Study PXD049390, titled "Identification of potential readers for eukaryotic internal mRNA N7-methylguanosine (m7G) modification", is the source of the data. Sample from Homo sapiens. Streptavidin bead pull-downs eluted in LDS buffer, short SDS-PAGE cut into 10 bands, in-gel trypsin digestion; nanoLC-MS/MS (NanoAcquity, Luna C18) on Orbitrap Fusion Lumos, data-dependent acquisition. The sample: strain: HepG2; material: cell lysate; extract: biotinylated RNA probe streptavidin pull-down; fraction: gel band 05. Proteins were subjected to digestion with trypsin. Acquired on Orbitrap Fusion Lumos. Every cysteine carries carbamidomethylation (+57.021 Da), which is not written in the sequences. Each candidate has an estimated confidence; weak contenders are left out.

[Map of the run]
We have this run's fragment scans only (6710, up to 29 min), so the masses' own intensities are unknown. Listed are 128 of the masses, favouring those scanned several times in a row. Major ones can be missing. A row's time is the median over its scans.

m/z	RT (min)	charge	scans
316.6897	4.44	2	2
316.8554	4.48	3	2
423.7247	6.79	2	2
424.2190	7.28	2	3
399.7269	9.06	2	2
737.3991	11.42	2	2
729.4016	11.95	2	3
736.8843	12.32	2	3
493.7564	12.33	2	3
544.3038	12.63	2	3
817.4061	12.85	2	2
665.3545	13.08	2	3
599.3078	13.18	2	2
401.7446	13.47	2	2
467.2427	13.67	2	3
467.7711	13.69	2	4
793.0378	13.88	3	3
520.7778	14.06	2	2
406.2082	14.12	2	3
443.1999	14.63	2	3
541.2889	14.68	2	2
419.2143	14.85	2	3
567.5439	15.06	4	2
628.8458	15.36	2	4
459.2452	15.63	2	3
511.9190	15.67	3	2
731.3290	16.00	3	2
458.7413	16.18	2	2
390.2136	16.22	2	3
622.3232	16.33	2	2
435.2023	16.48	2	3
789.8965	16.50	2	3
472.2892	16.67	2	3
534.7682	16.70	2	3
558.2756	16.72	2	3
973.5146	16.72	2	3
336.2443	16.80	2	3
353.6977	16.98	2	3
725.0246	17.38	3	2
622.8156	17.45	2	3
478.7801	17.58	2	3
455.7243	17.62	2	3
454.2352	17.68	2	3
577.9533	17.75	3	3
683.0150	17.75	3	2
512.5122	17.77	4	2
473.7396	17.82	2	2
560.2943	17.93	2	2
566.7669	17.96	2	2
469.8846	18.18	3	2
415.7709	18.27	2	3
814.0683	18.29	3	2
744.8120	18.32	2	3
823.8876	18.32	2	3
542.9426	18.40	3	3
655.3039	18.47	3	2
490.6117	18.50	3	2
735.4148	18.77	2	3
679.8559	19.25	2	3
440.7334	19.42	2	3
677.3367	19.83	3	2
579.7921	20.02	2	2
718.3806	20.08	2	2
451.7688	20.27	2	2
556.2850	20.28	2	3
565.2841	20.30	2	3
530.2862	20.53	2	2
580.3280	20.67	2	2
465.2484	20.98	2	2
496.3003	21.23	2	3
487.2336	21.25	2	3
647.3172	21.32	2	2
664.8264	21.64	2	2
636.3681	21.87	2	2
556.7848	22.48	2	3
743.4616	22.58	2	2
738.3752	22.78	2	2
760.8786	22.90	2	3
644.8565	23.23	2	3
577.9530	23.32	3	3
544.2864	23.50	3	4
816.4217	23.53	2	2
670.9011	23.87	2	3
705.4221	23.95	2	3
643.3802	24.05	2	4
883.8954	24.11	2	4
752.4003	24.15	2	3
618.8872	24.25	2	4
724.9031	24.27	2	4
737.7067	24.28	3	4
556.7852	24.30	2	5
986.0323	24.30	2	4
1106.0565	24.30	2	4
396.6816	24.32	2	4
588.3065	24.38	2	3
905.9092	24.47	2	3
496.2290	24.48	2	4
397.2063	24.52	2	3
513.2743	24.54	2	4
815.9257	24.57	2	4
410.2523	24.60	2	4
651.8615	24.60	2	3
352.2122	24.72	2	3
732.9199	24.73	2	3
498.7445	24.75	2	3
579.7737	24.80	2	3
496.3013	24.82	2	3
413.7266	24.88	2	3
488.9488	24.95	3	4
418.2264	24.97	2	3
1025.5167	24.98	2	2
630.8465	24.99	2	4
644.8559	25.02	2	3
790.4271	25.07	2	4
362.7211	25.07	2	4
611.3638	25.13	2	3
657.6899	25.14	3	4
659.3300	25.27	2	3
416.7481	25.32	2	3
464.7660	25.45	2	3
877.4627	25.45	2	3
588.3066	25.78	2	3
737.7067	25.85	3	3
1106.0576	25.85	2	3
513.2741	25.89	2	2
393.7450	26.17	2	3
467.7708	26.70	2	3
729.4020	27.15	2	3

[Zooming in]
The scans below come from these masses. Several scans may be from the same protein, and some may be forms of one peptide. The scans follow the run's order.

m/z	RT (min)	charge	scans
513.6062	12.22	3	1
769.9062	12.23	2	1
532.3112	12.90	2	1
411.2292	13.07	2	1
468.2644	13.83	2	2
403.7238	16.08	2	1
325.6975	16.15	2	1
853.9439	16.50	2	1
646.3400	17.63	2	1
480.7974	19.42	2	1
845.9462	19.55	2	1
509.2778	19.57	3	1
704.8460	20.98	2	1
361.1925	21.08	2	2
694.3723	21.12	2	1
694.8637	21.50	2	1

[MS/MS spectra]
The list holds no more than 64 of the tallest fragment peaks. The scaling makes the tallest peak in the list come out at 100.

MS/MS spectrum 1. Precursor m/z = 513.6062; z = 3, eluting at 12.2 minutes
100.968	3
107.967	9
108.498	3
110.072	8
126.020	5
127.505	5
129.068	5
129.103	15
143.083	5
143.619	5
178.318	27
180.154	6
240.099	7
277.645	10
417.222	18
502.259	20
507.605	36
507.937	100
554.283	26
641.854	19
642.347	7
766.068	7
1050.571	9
Putative IDs: {"QQSTKVEALHQNR": 0.90}
Protein: Zinc finger protein 346 (ZNF346, Q9UL40)
Matched peaks:
100.968	3	n/a
107.967	9	n/a
108.498	3	n/a
110.072	8	immonium H
126.020	5	n/a
127.505	5	n/a
129.068	5	n/a
129.103	15	n/a
143.083	5	n/a
143.619	5	n/a
178.318	27	n/a
180.154	6	n/a
240.099	7	b2-NH3
277.645	10	y4++
417.222	18	y3
502.259	20	n/a
507.605	36	precursor-H2O+++
507.937	100	precursor-NH3+++
554.283	26	y4
641.854	19	y11++
642.347	7	n/a
766.068	7	n/a
1050.571	9	n/a

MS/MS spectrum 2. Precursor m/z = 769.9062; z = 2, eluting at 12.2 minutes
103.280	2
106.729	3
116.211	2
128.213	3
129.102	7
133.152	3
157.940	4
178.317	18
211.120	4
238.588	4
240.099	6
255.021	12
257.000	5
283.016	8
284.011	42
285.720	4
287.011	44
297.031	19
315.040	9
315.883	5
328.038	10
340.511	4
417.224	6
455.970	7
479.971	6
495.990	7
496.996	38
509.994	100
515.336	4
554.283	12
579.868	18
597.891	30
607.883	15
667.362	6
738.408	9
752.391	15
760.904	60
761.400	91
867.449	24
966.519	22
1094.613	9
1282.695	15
Putative IDs: {"QQSTKVEALHQNR": 0.99}
Protein: Zinc finger protein 346 (ZNF346, Q9UL40)
Matched peaks:
103.280	2	n/a
106.729	3	n/a
116.211	2	n/a
128.213	3	n/a
129.102	7	n/a
133.152	3	n/a
157.940	4	n/a
178.317	18	n/a
211.120	4	n/a
238.588	4	n/a
240.099	6	b2-NH3
255.021	12	n/a
257.000	5	n/a
283.016	8	n/a
284.011	42	n/a
285.720	4	n/a
287.011	44	n/a
297.031	19	n/a
315.040	9	n/a
315.883	5	n/a
328.038	10	n/a
340.511	4	n/a
417.224	6	y3
455.970	7	n/a
479.971	6	n/a
495.990	7	n/a
496.996	38	n/a
509.994	100	n/a
515.336	4	n/a
554.283	12	y4
579.868	18	n/a
597.891	30	n/a
607.883	15	n/a
667.362	6	y5
738.408	9	y6
752.391	15	n/a
760.904	60	precursor-H2O++
761.400	91	precursor-NH3++
867.449	24	y7
966.519	22	y8
1094.613	9	y9
1282.695	15	y11

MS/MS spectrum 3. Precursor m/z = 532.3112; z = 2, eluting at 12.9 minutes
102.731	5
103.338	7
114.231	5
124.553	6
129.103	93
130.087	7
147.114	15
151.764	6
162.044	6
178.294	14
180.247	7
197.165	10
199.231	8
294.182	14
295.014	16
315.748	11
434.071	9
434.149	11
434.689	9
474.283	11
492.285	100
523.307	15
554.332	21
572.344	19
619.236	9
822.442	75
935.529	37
Putative IDs: {"KISKN(deam)PTFK": 0.98}
Protein: Cell growth-regulating nucleolar protein (LYAR, Q9NX58)
Matched peaks:
102.731	5	n/a
103.338	7	n/a
114.231	5	n/a
124.553	6	n/a
129.103	93	y1-H2O
130.087	7	y1-NH3
147.114	15	y1
151.764	6	n/a
162.044	6	n/a
178.294	14	n/a
180.247	7	n/a
197.165	10	n/a
199.231	8	n/a
294.182	14	y2
295.014	16	n/a
315.748	11	n/a
434.071	9	n/a
434.149	11	n/a
434.689	9	n/a
474.283	11	n/a
492.285	100	y4
523.307	15	precursor-H2O++
554.332	21	b5-H2O
572.344	19	b5
619.236	9	n/a
822.442	75	y7
935.529	37	y8

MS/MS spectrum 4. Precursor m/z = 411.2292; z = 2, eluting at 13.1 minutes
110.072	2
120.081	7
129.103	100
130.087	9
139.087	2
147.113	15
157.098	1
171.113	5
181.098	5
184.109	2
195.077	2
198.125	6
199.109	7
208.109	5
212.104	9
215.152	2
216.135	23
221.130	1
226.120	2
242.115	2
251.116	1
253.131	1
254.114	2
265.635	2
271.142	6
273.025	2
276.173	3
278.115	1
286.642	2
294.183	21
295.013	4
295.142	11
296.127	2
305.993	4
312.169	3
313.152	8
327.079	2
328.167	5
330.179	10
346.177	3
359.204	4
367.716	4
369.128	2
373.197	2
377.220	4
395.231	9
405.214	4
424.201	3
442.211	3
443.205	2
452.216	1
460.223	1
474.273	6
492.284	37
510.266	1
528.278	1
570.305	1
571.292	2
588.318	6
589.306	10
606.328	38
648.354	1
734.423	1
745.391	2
Relative to scan 3, this peptide measures about 242.16 Da lighter. The peaks in common include scan 3's y1, y2 and y4. Moved by the same mass: scan 3's b5 to 330.179 (b3 here).
Putative IDs: {"SKNPTFK": 0.99}
Protein: Cell growth-regulating nucleolar protein (LYAR, Q9NX58)
Matched peaks:
110.072	2	n/a
120.081	7	immonium F
129.103	100	y1-H2O
130.087	9	y1-NH3
139.087	2	n/a
147.113	15	y1
157.098	1	n/a
171.113	5	n/a
181.098	5	n/a
184.109	2	internal NP-CO
195.077	2	n/a
198.125	6	b2-H2O
199.109	7	b2-NH3
208.109	5	n/a
212.104	9	internal NP
215.152	2	n/a
216.135	23	b2
221.130	1	n/a
226.120	2	n/a
242.115	2	n/a
251.116	1	n/a
253.131	1	n/a
254.114	2	n/a
265.635	2	n/a
271.142	6	n/a
273.025	2	n/a
276.173	3	y2-H2O
278.115	1	n/a
286.642	2	n/a
294.183	21	y2
295.013	4	n/a
295.142	11	n/a
296.127	2	n/a
305.993	4	n/a
312.169	3	b3-H2O
313.152	8	b3-NH3
327.079	2	n/a
328.167	5	internal PTF-H2O
330.179	10	b3
346.177	3	internal PTF
359.204	4	y6-NH3++
367.716	4	y6++
369.128	2	n/a
373.197	2	n/a
377.220	4	y3-H2O
395.231	9	y3
405.214	4	n/a
424.201	3	n/a
442.211	3	n/a
443.205	2	n/a
452.216	1	n/a
460.223	1	internal NPTF
474.273	6	y4-H2O
492.284	37	y4
510.266	1	b5-H2O
528.278	1	b5
570.305	1	n/a
571.292	2	n/a
588.318	6	y5-H2O
589.306	10	y5-NH3
606.328	38	y5
648.354	1	n/a
734.423	1	y6
745.391	2	n/a

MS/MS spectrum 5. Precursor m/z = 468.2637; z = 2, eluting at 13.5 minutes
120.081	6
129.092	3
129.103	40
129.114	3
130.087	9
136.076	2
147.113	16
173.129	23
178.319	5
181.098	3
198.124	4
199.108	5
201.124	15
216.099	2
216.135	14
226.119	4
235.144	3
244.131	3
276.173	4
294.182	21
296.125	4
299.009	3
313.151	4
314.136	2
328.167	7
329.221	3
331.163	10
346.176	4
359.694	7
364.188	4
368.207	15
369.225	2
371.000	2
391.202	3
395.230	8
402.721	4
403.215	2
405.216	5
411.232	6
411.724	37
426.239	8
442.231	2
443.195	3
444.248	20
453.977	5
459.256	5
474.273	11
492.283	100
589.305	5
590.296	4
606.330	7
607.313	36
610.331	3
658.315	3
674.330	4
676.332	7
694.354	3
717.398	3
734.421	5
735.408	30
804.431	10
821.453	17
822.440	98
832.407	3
Compared with scan 3, this peptide measures about 128.10 Da lighter. Shared peaks include scan 3's y1, y2, y4 and y7. Shifted by that mass: scan 3's b5 to 444.248 (b4 here).
Putative IDs: {"ISKN(deam)PTFK": 0.99}
Protein: Cell growth-regulating nucleolar protein (LYAR, Q9NX58)
Matched peaks:
120.081	6	immonium F
129.092	3	n/a
129.103	40	y1-H2O
129.114	3	n/a
130.087	9	y1-NH3
136.076	2	n/a
147.113	16	y1
173.129	23	a2
178.319	5	n/a
181.098	3	internal PT-H2O
198.124	4	internal SK-H2O
199.108	5	internal PT
201.124	15	b2
216.099	2	n/a
216.135	14	internal SK
226.119	4	n/a
235.144	3	n/a
244.131	3	internal KN(deam)
276.173	4	y2-H2O
294.182	21	y2
296.125	4	internal N(deam)PT-H2O
299.009	3	n/a
313.151	4	internal SKN(deam)-H2O
314.136	2	internal N(deam)PT
328.167	7	internal PTF-H2O
329.221	3	b3
331.163	10	internal SKN(deam)
346.176	4	internal PTF
359.694	7	y6-NH3++
364.188	4	n/a
368.207	15	y6++
369.225	2	n/a
371.000	2	n/a
391.202	3	n/a
395.230	8	y3
402.721	4	y7-H2O++
403.215	2	y7-NH3++
405.216	5	n/a
411.232	6	n/a
411.724	37	y7++
426.239	8	b4-H2O
442.231	2	internal KN(deam)PT
443.195	3	n/a
444.248	20	b4
453.977	5	n/a
459.256	5	precursor-H2O++
474.273	11	y4-H2O
492.283	100	y4
589.305	5	y5-H2O
590.296	4	n/a
606.330	7	n/a
607.313	36	y5
610.331	3	n/a
658.315	3	n/a
674.330	4	n/a
676.332	7	n/a
694.354	3	n/a
717.398	3	y6-H2O
734.421	5	n/a
735.408	30	y6
804.431	10	y7-H2O
821.453	17	n/a
822.440	98	y7
832.407	3	n/a

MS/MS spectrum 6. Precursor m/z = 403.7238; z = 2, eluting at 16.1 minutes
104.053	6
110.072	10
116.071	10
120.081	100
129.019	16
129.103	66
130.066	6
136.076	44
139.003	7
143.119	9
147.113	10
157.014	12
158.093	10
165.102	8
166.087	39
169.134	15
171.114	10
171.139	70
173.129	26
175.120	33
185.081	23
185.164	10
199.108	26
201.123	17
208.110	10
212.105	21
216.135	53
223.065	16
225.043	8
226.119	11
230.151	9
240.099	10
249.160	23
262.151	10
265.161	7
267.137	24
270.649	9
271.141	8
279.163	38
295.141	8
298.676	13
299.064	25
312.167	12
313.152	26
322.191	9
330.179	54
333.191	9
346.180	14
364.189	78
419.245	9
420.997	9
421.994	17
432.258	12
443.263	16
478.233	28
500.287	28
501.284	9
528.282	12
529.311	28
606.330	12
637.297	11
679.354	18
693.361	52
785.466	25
Compared with scan 5, the neutral mass is about 129.08 Da lighter. The peaks in common include that scan's b2. Moved by the same mass: scan 5's y5 to 478.233 (y4 here), y6 to 606.330 (y5 here), y7 to 693.361 (y6 here).
Putative IDs: {"ISKNPTF": 0.99}
Protein: Cell growth-regulating nucleolar protein (LYAR, Q9NX58)
Matched peaks:
104.053	6	n/a
110.072	10	n/a
116.071	10	n/a
120.081	100	immonium F
129.019	16	n/a
129.103	66	n/a
130.066	6	n/a
136.076	44	n/a
139.003	7	n/a
143.119	9	n/a
147.113	10	n/a
157.014	12	n/a
158.093	10	n/a
165.102	8	n/a
166.087	39	y1
169.134	15	n/a
171.114	10	n/a
171.139	70	n/a
173.129	26	a2
175.120	33	n/a
185.081	23	n/a
185.164	10	n/a
199.108	26	n/a
201.123	17	b2
208.110	10	n/a
212.105	21	n/a
216.135	53	n/a
223.065	16	n/a
225.043	8	n/a
226.119	11	n/a
230.151	9	n/a
240.099	10	n/a
249.160	23	n/a
262.151	10	b5-NH3++
265.161	7	n/a
267.137	24	y2
270.649	9	n/a
271.141	8	n/a
279.163	38	n/a
295.141	8	internal NPT-H2O
298.676	13	n/a
299.064	25	n/a
312.167	12	internal SKN-H2O
313.152	26	internal NPT
322.191	9	n/a
330.179	54	internal SKN
333.191	9	n/a
346.180	14	y3-H2O
364.189	78	y3
419.245	9	n/a
420.997	9	n/a
421.994	17	n/a
432.258	12	n/a
443.263	16	b4
478.233	28	y4
500.287	28	n/a
501.284	9	n/a
528.282	12	n/a
529.311	28	n/a
606.330	12	y5
637.297	11	n/a
679.354	18	n/a
693.361	52	y6
785.466	25	n/a

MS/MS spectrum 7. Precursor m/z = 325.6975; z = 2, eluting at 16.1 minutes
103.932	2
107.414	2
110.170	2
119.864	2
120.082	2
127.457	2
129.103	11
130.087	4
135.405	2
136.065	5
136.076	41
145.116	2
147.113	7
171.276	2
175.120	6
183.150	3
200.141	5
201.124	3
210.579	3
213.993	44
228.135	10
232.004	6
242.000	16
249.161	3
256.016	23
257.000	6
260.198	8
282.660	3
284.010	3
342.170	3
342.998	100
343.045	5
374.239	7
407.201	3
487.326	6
Putative IDs: no confident match

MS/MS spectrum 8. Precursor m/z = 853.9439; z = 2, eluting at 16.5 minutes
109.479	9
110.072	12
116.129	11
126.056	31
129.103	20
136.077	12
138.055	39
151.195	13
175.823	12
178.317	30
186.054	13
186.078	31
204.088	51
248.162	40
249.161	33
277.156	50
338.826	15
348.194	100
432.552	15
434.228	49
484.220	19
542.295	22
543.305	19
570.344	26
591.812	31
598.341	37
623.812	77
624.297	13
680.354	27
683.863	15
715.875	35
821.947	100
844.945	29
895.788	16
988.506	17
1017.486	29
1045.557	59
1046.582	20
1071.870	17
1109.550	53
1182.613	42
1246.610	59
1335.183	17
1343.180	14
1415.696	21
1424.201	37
Putative IDs: {"YLAIHGM(ox)ETLKGETK": 0.90}
Protein: Zinc finger protein 346 (ZNF346, Q9UL40)
Matched peaks:
109.479	9	n/a
110.072	12	immonium H
116.129	11	n/a
126.056	31	n/a
129.103	20	y1-H2O
136.077	12	immonium Y
138.055	39	n/a
151.195	13	n/a
175.823	12	n/a
178.317	30	n/a
186.054	13	n/a
186.078	31	n/a
204.088	51	n/a
248.162	40	y2
249.161	33	a2
277.156	50	b2
338.826	15	n/a
348.194	100	b3
432.552	15	n/a
434.228	49	y4
484.220	19	n/a
542.295	22	n/a
543.305	19	n/a
570.344	26	a5
591.812	31	y11-CH4SO++
598.341	37	b5
623.812	77	y11++
624.297	13	n/a
680.354	27	y12++
683.863	15	n/a
715.875	35	y13++
821.947	100	precursor-CH4SO++
844.945	29	precursor-H2O++
895.788	16	n/a
988.506	17	n/a
1017.486	29	n/a
1045.557	59	y10-CH4SO
1046.582	20	n/a
1071.870	17	n/a
1109.550	53	y10
1182.613	42	y11-CH4SO
1246.610	59	y11
1335.183	17	n/a
1343.180	14	n/a
1415.696	21	n/a
1424.201	37	n/a

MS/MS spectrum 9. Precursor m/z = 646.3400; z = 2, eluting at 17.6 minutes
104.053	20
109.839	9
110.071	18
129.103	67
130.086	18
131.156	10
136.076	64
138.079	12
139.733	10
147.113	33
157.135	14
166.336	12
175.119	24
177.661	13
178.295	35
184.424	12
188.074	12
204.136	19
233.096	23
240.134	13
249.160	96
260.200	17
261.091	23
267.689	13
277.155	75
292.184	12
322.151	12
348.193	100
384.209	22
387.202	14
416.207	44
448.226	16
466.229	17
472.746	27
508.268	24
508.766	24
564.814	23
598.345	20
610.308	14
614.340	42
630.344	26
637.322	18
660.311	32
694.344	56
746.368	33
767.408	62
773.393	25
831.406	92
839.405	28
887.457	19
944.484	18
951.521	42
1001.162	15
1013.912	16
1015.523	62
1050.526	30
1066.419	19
Compared with scan 8, the neutral mass is about 415.21 Da lighter. Recurring here: that scan's b2, b3 and b5. Shifted by that mass, divided by the ion's charge: that scan's y10 to 694.344 (y6 here), y11 to 831.406 (y7 here), y11++ to 416.207 (y7++ here), y12++ to 472.746 (y8++ here), y13++ to 508.268 (y9++ here).
Putative IDs: {"YLAIHGM(ox)ETLK": 0.99}
Protein: Zinc finger protein 346 (ZNF346, Q9UL40)
Matched peaks:
104.053	20	immonium M
109.839	9	n/a
110.071	18	immonium H
129.103	67	y1-H2O
130.086	18	y1-NH3
131.156	10	n/a
136.076	64	immonium Y
138.079	12	n/a
139.733	10	n/a
147.113	33	y1
157.135	14	n/a
166.336	12	n/a
175.119	24	n/a
177.661	13	n/a
178.295	35	n/a
184.424	12	n/a
188.074	12	n/a
204.136	19	n/a
233.096	23	n/a
240.134	13	n/a
249.160	96	a2
260.200	17	y2
261.091	23	n/a
267.689	13	n/a
277.155	75	b2
292.184	12	n/a
322.151	12	n/a
348.193	100	b3
384.209	22	y7-CH4SO++
387.202	14	n/a
416.207	44	y7++
448.226	16	n/a
466.229	17	b8++
472.746	27	y8++
508.268	24	y9++
508.766	24	y9++ isotope
564.814	23	y10++
598.345	20	b5
610.308	14	n/a
614.340	42	precursor-CH4SO++
630.344	26	y6-CH4SO
637.322	18	y5
660.311	32	n/a
694.344	56	y6
746.368	33	n/a
767.408	62	y7-CH4SO
773.393	25	n/a
831.406	92	y7
839.405	28	n/a
887.457	19	n/a
944.484	18	y8
951.521	42	n/a
1001.162	15	n/a
1013.912	16	n/a
1015.523	62	y9
1050.526	30	n/a
1066.419	19	n/a

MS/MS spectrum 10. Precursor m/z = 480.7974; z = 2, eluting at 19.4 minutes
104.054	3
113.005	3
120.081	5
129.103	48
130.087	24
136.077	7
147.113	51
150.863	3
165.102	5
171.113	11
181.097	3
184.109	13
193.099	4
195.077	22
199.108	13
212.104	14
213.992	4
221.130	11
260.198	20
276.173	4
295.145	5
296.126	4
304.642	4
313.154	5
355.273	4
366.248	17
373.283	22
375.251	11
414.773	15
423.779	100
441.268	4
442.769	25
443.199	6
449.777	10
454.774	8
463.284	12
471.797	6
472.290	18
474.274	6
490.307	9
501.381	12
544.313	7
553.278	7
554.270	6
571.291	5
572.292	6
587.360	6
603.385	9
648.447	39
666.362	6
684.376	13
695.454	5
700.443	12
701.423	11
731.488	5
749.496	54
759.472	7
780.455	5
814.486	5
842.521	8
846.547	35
Putative IDs: {"NPTFKLLK": 0.99}
Protein: Cell growth-regulating nucleolar protein (LYAR, Q9NX58)
Matched peaks:
104.054	3	n/a
113.005	3	n/a
120.081	5	immonium F
129.103	48	y1-H2O
130.087	24	y1-NH3
136.077	7	n/a
147.113	51	y1
150.863	3	n/a
165.102	5	n/a
171.113	11	internal PT-CO
181.097	3	internal PT-H2O
184.109	13	a2
193.099	4	n/a
195.077	22	b2-NH3
199.108	13	internal PT
212.104	14	b2
213.992	4	n/a
221.130	11	n/a
260.198	20	y2
276.173	4	internal FK
295.145	5	b3-H2O
296.126	4	b3-NH3
304.642	4	n/a
313.154	5	b3
355.273	4	y3-H2O
366.248	17	y6-H2O++
373.283	22	y3
375.251	11	y6++
414.773	15	y7-H2O++
423.779	100	y7++
441.268	4	n/a
442.769	25	n/a
443.199	6	b4-NH3
449.777	10	n/a
454.774	8	n/a
463.284	12	n/a
471.797	6	precursor-H2O++
472.290	18	precursor-NH3++
474.274	6	internal PTFK
490.307	9	internal TFKL
501.381	12	y4
544.313	7	n/a
553.278	7	n/a
554.270	6	n/a
571.291	5	b5-NH3
572.292	6	n/a
587.360	6	internal PTFKL
603.385	9	n/a
648.447	39	y5
666.362	6	n/a
684.376	13	b6-NH3
695.454	5	n/a
700.443	12	internal PTFKLL
701.423	11	n/a
731.488	5	y6-H2O
749.496	54	y6
759.472	7	n/a
780.455	5	n/a
814.486	5	b7
842.521	8	n/a
846.547	35	y7

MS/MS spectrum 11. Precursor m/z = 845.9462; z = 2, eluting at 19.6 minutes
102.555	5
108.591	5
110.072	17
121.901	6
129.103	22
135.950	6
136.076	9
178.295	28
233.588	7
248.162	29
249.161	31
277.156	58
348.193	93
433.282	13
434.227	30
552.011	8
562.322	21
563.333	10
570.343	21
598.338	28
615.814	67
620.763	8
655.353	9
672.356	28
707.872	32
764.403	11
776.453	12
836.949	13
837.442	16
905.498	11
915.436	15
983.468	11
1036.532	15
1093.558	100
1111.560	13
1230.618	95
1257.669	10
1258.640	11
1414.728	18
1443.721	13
Against scan 8, this peptide measures about 16.00 Da lighter. The peaks in common include scan 8's b2, b3, b5, y2 and y4. Shifted by that mass, divided by the ion's charge: scan 8's y10 to 1093.558, y11 to 1230.618, y11++ to 615.814, y12++ to 672.356, y13++ to 707.872.
Putative IDs: {"YLAIHGMETLKGETK": 0.99}
Protein: Zinc finger protein 346 (ZNF346, Q9UL40)
Matched peaks:
102.555	5	n/a
108.591	5	n/a
110.072	17	immonium H
121.901	6	n/a
129.103	22	y1-H2O
135.950	6	n/a
136.076	9	immonium Y
178.295	28	n/a
233.588	7	n/a
248.162	29	y2
249.161	31	a2
277.156	58	b2
348.193	93	b3
433.282	13	n/a
434.227	30	y4
552.011	8	n/a
562.322	21	y5
563.333	10	n/a
570.343	21	a5
598.338	28	b5
615.814	67	y11++
620.763	8	n/a
655.353	9	b6
672.356	28	y12++
707.872	32	y13++
764.403	11	y14++
776.453	12	y7
836.949	13	precursor-H2O++
837.442	16	precursor-NH3++
905.498	11	y8
915.436	15	b8
983.468	11	n/a
1036.532	15	y9
1093.558	100	y10
1111.560	13	b10-H2O
1230.618	95	y11
1257.669	10	b11
1258.640	11	n/a
1414.728	18	y13
1443.721	13	b13

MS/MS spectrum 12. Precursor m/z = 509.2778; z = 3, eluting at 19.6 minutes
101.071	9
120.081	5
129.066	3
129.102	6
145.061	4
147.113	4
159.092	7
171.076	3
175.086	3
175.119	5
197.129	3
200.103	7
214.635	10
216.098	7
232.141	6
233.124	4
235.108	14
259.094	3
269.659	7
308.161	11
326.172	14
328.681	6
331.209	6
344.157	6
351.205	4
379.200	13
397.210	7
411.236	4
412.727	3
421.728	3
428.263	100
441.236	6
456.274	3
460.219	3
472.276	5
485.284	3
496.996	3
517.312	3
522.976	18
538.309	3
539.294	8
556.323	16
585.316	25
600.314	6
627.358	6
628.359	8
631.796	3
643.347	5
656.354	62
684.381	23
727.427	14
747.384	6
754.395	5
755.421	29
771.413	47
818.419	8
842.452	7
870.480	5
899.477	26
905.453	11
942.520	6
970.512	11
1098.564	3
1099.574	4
Putative IDs: {"RLWEAVSGAQPVGR": 0.99}
Protein: Zinc finger protein 346 (ZNF346, Q9UL40)
Matched peaks:
101.071	9	immonium Q
120.081	5	n/a
129.066	3	internal GA
129.102	6	n/a
145.061	4	internal SG
147.113	4	n/a
159.092	7	immonium W
171.076	3	n/a
175.086	3	n/a
175.119	5	y1
197.129	3	internal PV
200.103	7	internal AQ
214.635	10	y4++
216.098	7	internal SGA
232.141	6	y2
233.124	4	n/a
235.108	14	n/a
259.094	3	n/a
269.659	7	n/a
308.161	11	n/a
326.172	14	n/a
328.681	6	b5++
331.209	6	y3
344.157	6	internal SGAQ
351.205	4	n/a
379.200	13	n/a
397.210	7	n/a
411.236	4	y4-NH3
412.727	3	b7-H2O++
421.728	3	b7++
428.263	100	y4
441.236	6	b8-H2O++
456.274	3	b3
460.219	3	n/a
472.276	5	n/a
485.284	3	n/a
496.996	3	n/a
517.312	3	n/a
522.976	18	n/a
538.309	3	n/a
539.294	8	y5-NH3
556.323	16	y5
585.316	25	b4
600.314	6	n/a
627.358	6	y6
628.359	8	a5
631.796	3	n/a
643.347	5	n/a
656.354	62	b5
684.381	23	y7
727.427	14	a6
747.384	6	n/a
754.395	5	n/a
755.421	29	b6
771.413	47	y8
818.419	8	n/a
842.452	7	b7
870.480	5	y9
899.477	26	b8
905.453	11	n/a
942.520	6	a9
970.512	11	b9
1098.564	3	b10
1099.574	4	b10 isotope

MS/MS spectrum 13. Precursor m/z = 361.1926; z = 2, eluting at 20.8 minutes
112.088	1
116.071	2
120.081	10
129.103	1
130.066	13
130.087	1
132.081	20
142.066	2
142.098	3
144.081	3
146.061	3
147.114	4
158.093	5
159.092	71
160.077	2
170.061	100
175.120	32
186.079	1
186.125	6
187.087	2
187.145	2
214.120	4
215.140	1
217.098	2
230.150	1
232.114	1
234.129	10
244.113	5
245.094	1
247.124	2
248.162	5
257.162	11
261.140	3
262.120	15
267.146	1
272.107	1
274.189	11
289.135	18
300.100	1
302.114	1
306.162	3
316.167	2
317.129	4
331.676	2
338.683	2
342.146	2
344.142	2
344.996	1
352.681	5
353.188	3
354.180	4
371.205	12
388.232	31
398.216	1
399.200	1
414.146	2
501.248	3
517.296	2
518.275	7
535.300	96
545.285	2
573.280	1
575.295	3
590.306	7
Putative IDs: unidentified

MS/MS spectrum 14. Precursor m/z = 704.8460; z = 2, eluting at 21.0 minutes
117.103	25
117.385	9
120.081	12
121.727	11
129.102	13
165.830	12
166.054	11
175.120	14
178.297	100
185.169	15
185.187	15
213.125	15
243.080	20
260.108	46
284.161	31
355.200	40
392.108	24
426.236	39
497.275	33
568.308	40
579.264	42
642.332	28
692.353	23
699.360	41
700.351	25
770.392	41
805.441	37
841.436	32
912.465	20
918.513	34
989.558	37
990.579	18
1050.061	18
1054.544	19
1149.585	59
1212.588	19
Putative IDs: {"VCCALLISESQ(deam)K": 0.95}
Protein: Zinc finger protein 346 (ZNF346, Q9UL40)
Matched peaks:
117.103	25	n/a
117.385	9	n/a
120.081	12	n/a
121.727	11	n/a
129.102	13	y1-H2O
165.830	12	n/a
166.054	11	n/a
175.120	14	n/a
178.297	100	n/a
185.169	15	n/a
185.187	15	n/a
213.125	15	n/a
243.080	20	n/a
260.108	46	b2
284.161	31	n/a
355.200	40	n/a
392.108	24	internal CCA
426.236	39	n/a
497.275	33	n/a
568.308	40	n/a
579.264	42	y5
642.332	28	n/a
692.353	23	y6
699.360	41	n/a
700.351	25	n/a
770.392	41	n/a
805.441	37	y7
841.436	32	n/a
912.465	20	n/a
918.513	34	y8
989.558	37	y9
990.579	18	n/a
1050.061	18	n/a
1054.544	19	n/a
1149.585	59	y10
1212.588	19	n/a

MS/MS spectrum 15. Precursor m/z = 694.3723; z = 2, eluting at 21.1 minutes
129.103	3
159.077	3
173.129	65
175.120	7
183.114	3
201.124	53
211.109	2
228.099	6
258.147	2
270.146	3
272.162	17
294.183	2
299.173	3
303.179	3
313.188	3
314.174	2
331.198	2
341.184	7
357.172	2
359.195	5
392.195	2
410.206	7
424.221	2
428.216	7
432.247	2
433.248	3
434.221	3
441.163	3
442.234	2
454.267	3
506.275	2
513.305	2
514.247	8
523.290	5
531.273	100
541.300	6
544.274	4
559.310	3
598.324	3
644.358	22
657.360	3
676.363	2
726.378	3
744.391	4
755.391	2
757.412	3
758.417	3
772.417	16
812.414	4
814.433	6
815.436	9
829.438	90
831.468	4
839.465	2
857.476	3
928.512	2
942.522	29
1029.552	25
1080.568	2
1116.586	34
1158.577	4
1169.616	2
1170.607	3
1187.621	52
Putative IDs: {"TVASSLGQIPMQR": 0.99}
Protein: Zinc finger protein 346 (ZNF346, Q9UL40)
Matched peaks:
129.103	3	n/a
159.077	3	internal AS
173.129	65	a2
175.120	7	y1
183.114	3	b2-H2O
201.124	53	b2
211.109	2	n/a
228.099	6	n/a
258.147	2	internal VAS
270.146	3	n/a
272.162	17	b3
294.183	2	n/a
299.173	3	internal LGQ
303.179	3	y2
313.188	3	n/a
314.174	2	n/a
331.198	2	a4
341.184	7	b4-H2O
357.172	2	n/a
359.195	5	b4
392.195	2	n/a
410.206	7	n/a
424.221	2	n/a
428.216	7	b5-H2O
432.247	2	n/a
433.248	3	n/a
434.221	3	y3
441.163	3	n/a
442.234	2	n/a
454.267	3	n/a
506.275	2	y9-H2O++
513.305	2	n/a
514.247	8	y4-NH3
523.290	5	n/a
531.273	100	y4
541.300	6	b6-H2O
544.274	4	n/a
559.310	3	b6
598.324	3	b7-H2O
644.358	22	y5
657.360	3	n/a
676.363	2	n/a
726.378	3	b8-H2O
744.391	4	b8
755.391	2	y6-NH3
757.412	3	n/a
758.417	3	n/a
772.417	16	y6
812.414	4	y7-NH3
814.433	6	n/a
815.436	9	n/a
829.438	90	y7
831.468	4	n/a
839.465	2	b9-H2O
857.476	3	b9
928.512	2	n/a
942.522	29	y8
1029.552	25	y9
1080.568	2	n/a
1116.586	34	y10
1158.577	4	n/a
1169.616	2	y11-H2O
1170.607	3	y11-NH3
1187.621	52	y11

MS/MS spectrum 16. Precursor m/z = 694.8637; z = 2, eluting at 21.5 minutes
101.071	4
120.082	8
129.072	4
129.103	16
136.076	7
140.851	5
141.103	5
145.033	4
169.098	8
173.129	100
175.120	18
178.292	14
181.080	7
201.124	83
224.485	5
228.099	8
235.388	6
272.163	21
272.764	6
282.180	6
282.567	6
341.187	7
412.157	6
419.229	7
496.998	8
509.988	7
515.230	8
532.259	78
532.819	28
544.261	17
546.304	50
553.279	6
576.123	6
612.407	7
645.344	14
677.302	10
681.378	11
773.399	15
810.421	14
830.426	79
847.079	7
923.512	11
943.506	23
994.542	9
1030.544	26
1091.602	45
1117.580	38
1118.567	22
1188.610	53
Relative to scan 15, the neutral mass is about 0.98 Da heavier. Shared peaks include scan 15's b2, b3 and y1. Shifted by that mass: scan 15's y4 to 532.259, y5 to 645.344, y6 to 773.399, y7 to 830.426, y8 to 943.506.
Putative IDs: {"TVASSLGQIPMQ(deam)R": 0.95}
Protein: Zinc finger protein 346 (ZNF346, Q9UL40)
Matched peaks:
101.071	4	immonium Q
120.082	8	n/a
129.072	4	n/a
129.103	16	n/a
136.076	7	n/a
140.851	5	n/a
141.103	5	n/a
145.033	4	n/a
169.098	8	n/a
173.129	100	a2
175.120	18	y1
178.292	14	n/a
181.080	7	n/a
201.124	83	b2
224.485	5	n/a
228.099	8	n/a
235.388	6	n/a
272.163	21	b3
272.764	6	n/a
282.180	6	n/a
282.567	6	n/a
341.187	7	b4-H2O
412.157	6	n/a
419.229	7	n/a
496.998	8	n/a
509.988	7	n/a
515.230	8	y4-NH3
532.259	78	y4
532.819	28	n/a
544.261	17	n/a
546.304	50	n/a
553.279	6	n/a
576.123	6	n/a
612.407	7	n/a
645.344	14	y5
677.302	10	n/a
681.378	11	n/a
773.399	15	y6
810.421	14	n/a
830.426	79	y7
847.079	7	n/a
923.512	11	n/a
943.506	23	y8
994.542	9	n/a
1030.544	26	y9
1091.602	45	n/a
1117.580	38	y10
1118.567	22	n/a
1188.610	53	y11

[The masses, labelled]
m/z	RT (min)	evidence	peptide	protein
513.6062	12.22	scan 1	QQSTKVEALHQNR	ZNF346
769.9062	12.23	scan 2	QQSTKVEALHQNR	ZNF346
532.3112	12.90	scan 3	KISKN(deam)PTFK	LYAR
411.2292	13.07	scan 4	SKNPTFK	LYAR
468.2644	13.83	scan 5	ISKN(deam)PTFK	LYAR
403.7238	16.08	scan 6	ISKNPTF	LYAR
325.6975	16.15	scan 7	not assigned	-
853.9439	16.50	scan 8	YLAIHGM(ox)ETLKGETK	ZNF346
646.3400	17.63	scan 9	YLAIHGM(ox)ETLK	ZNF346
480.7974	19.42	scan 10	NPTFKLLK	LYAR
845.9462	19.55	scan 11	YLAIHGMETLKGETK	ZNF346
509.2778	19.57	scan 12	RLWEAVSGAQPVGR	ZNF346
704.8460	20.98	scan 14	VCCALLISESQ(deam)K	ZNF346
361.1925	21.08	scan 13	not assigned	-
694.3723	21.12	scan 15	TVASSLGQIPMQR	ZNF346
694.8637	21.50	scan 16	TVASSLGQIPMQ(deam)R	ZNF346

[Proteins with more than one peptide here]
- Scans 1, 2, 8, 9, 11, 12, 14, 15 and 16: 6 peptides of Zinc finger protein 346 (ZNF346, Q9UL40). These scans cover residues 43-56, 77-88, 104-118, 166-178 and 270-282 of its 294 residues.
- Scans 3, 4, 5, 6 and 10: 5 peptides of Cell growth-regulating nucleolar protein (LYAR, Q9NX58). These scans cover residues 361-372 of its 379 residues.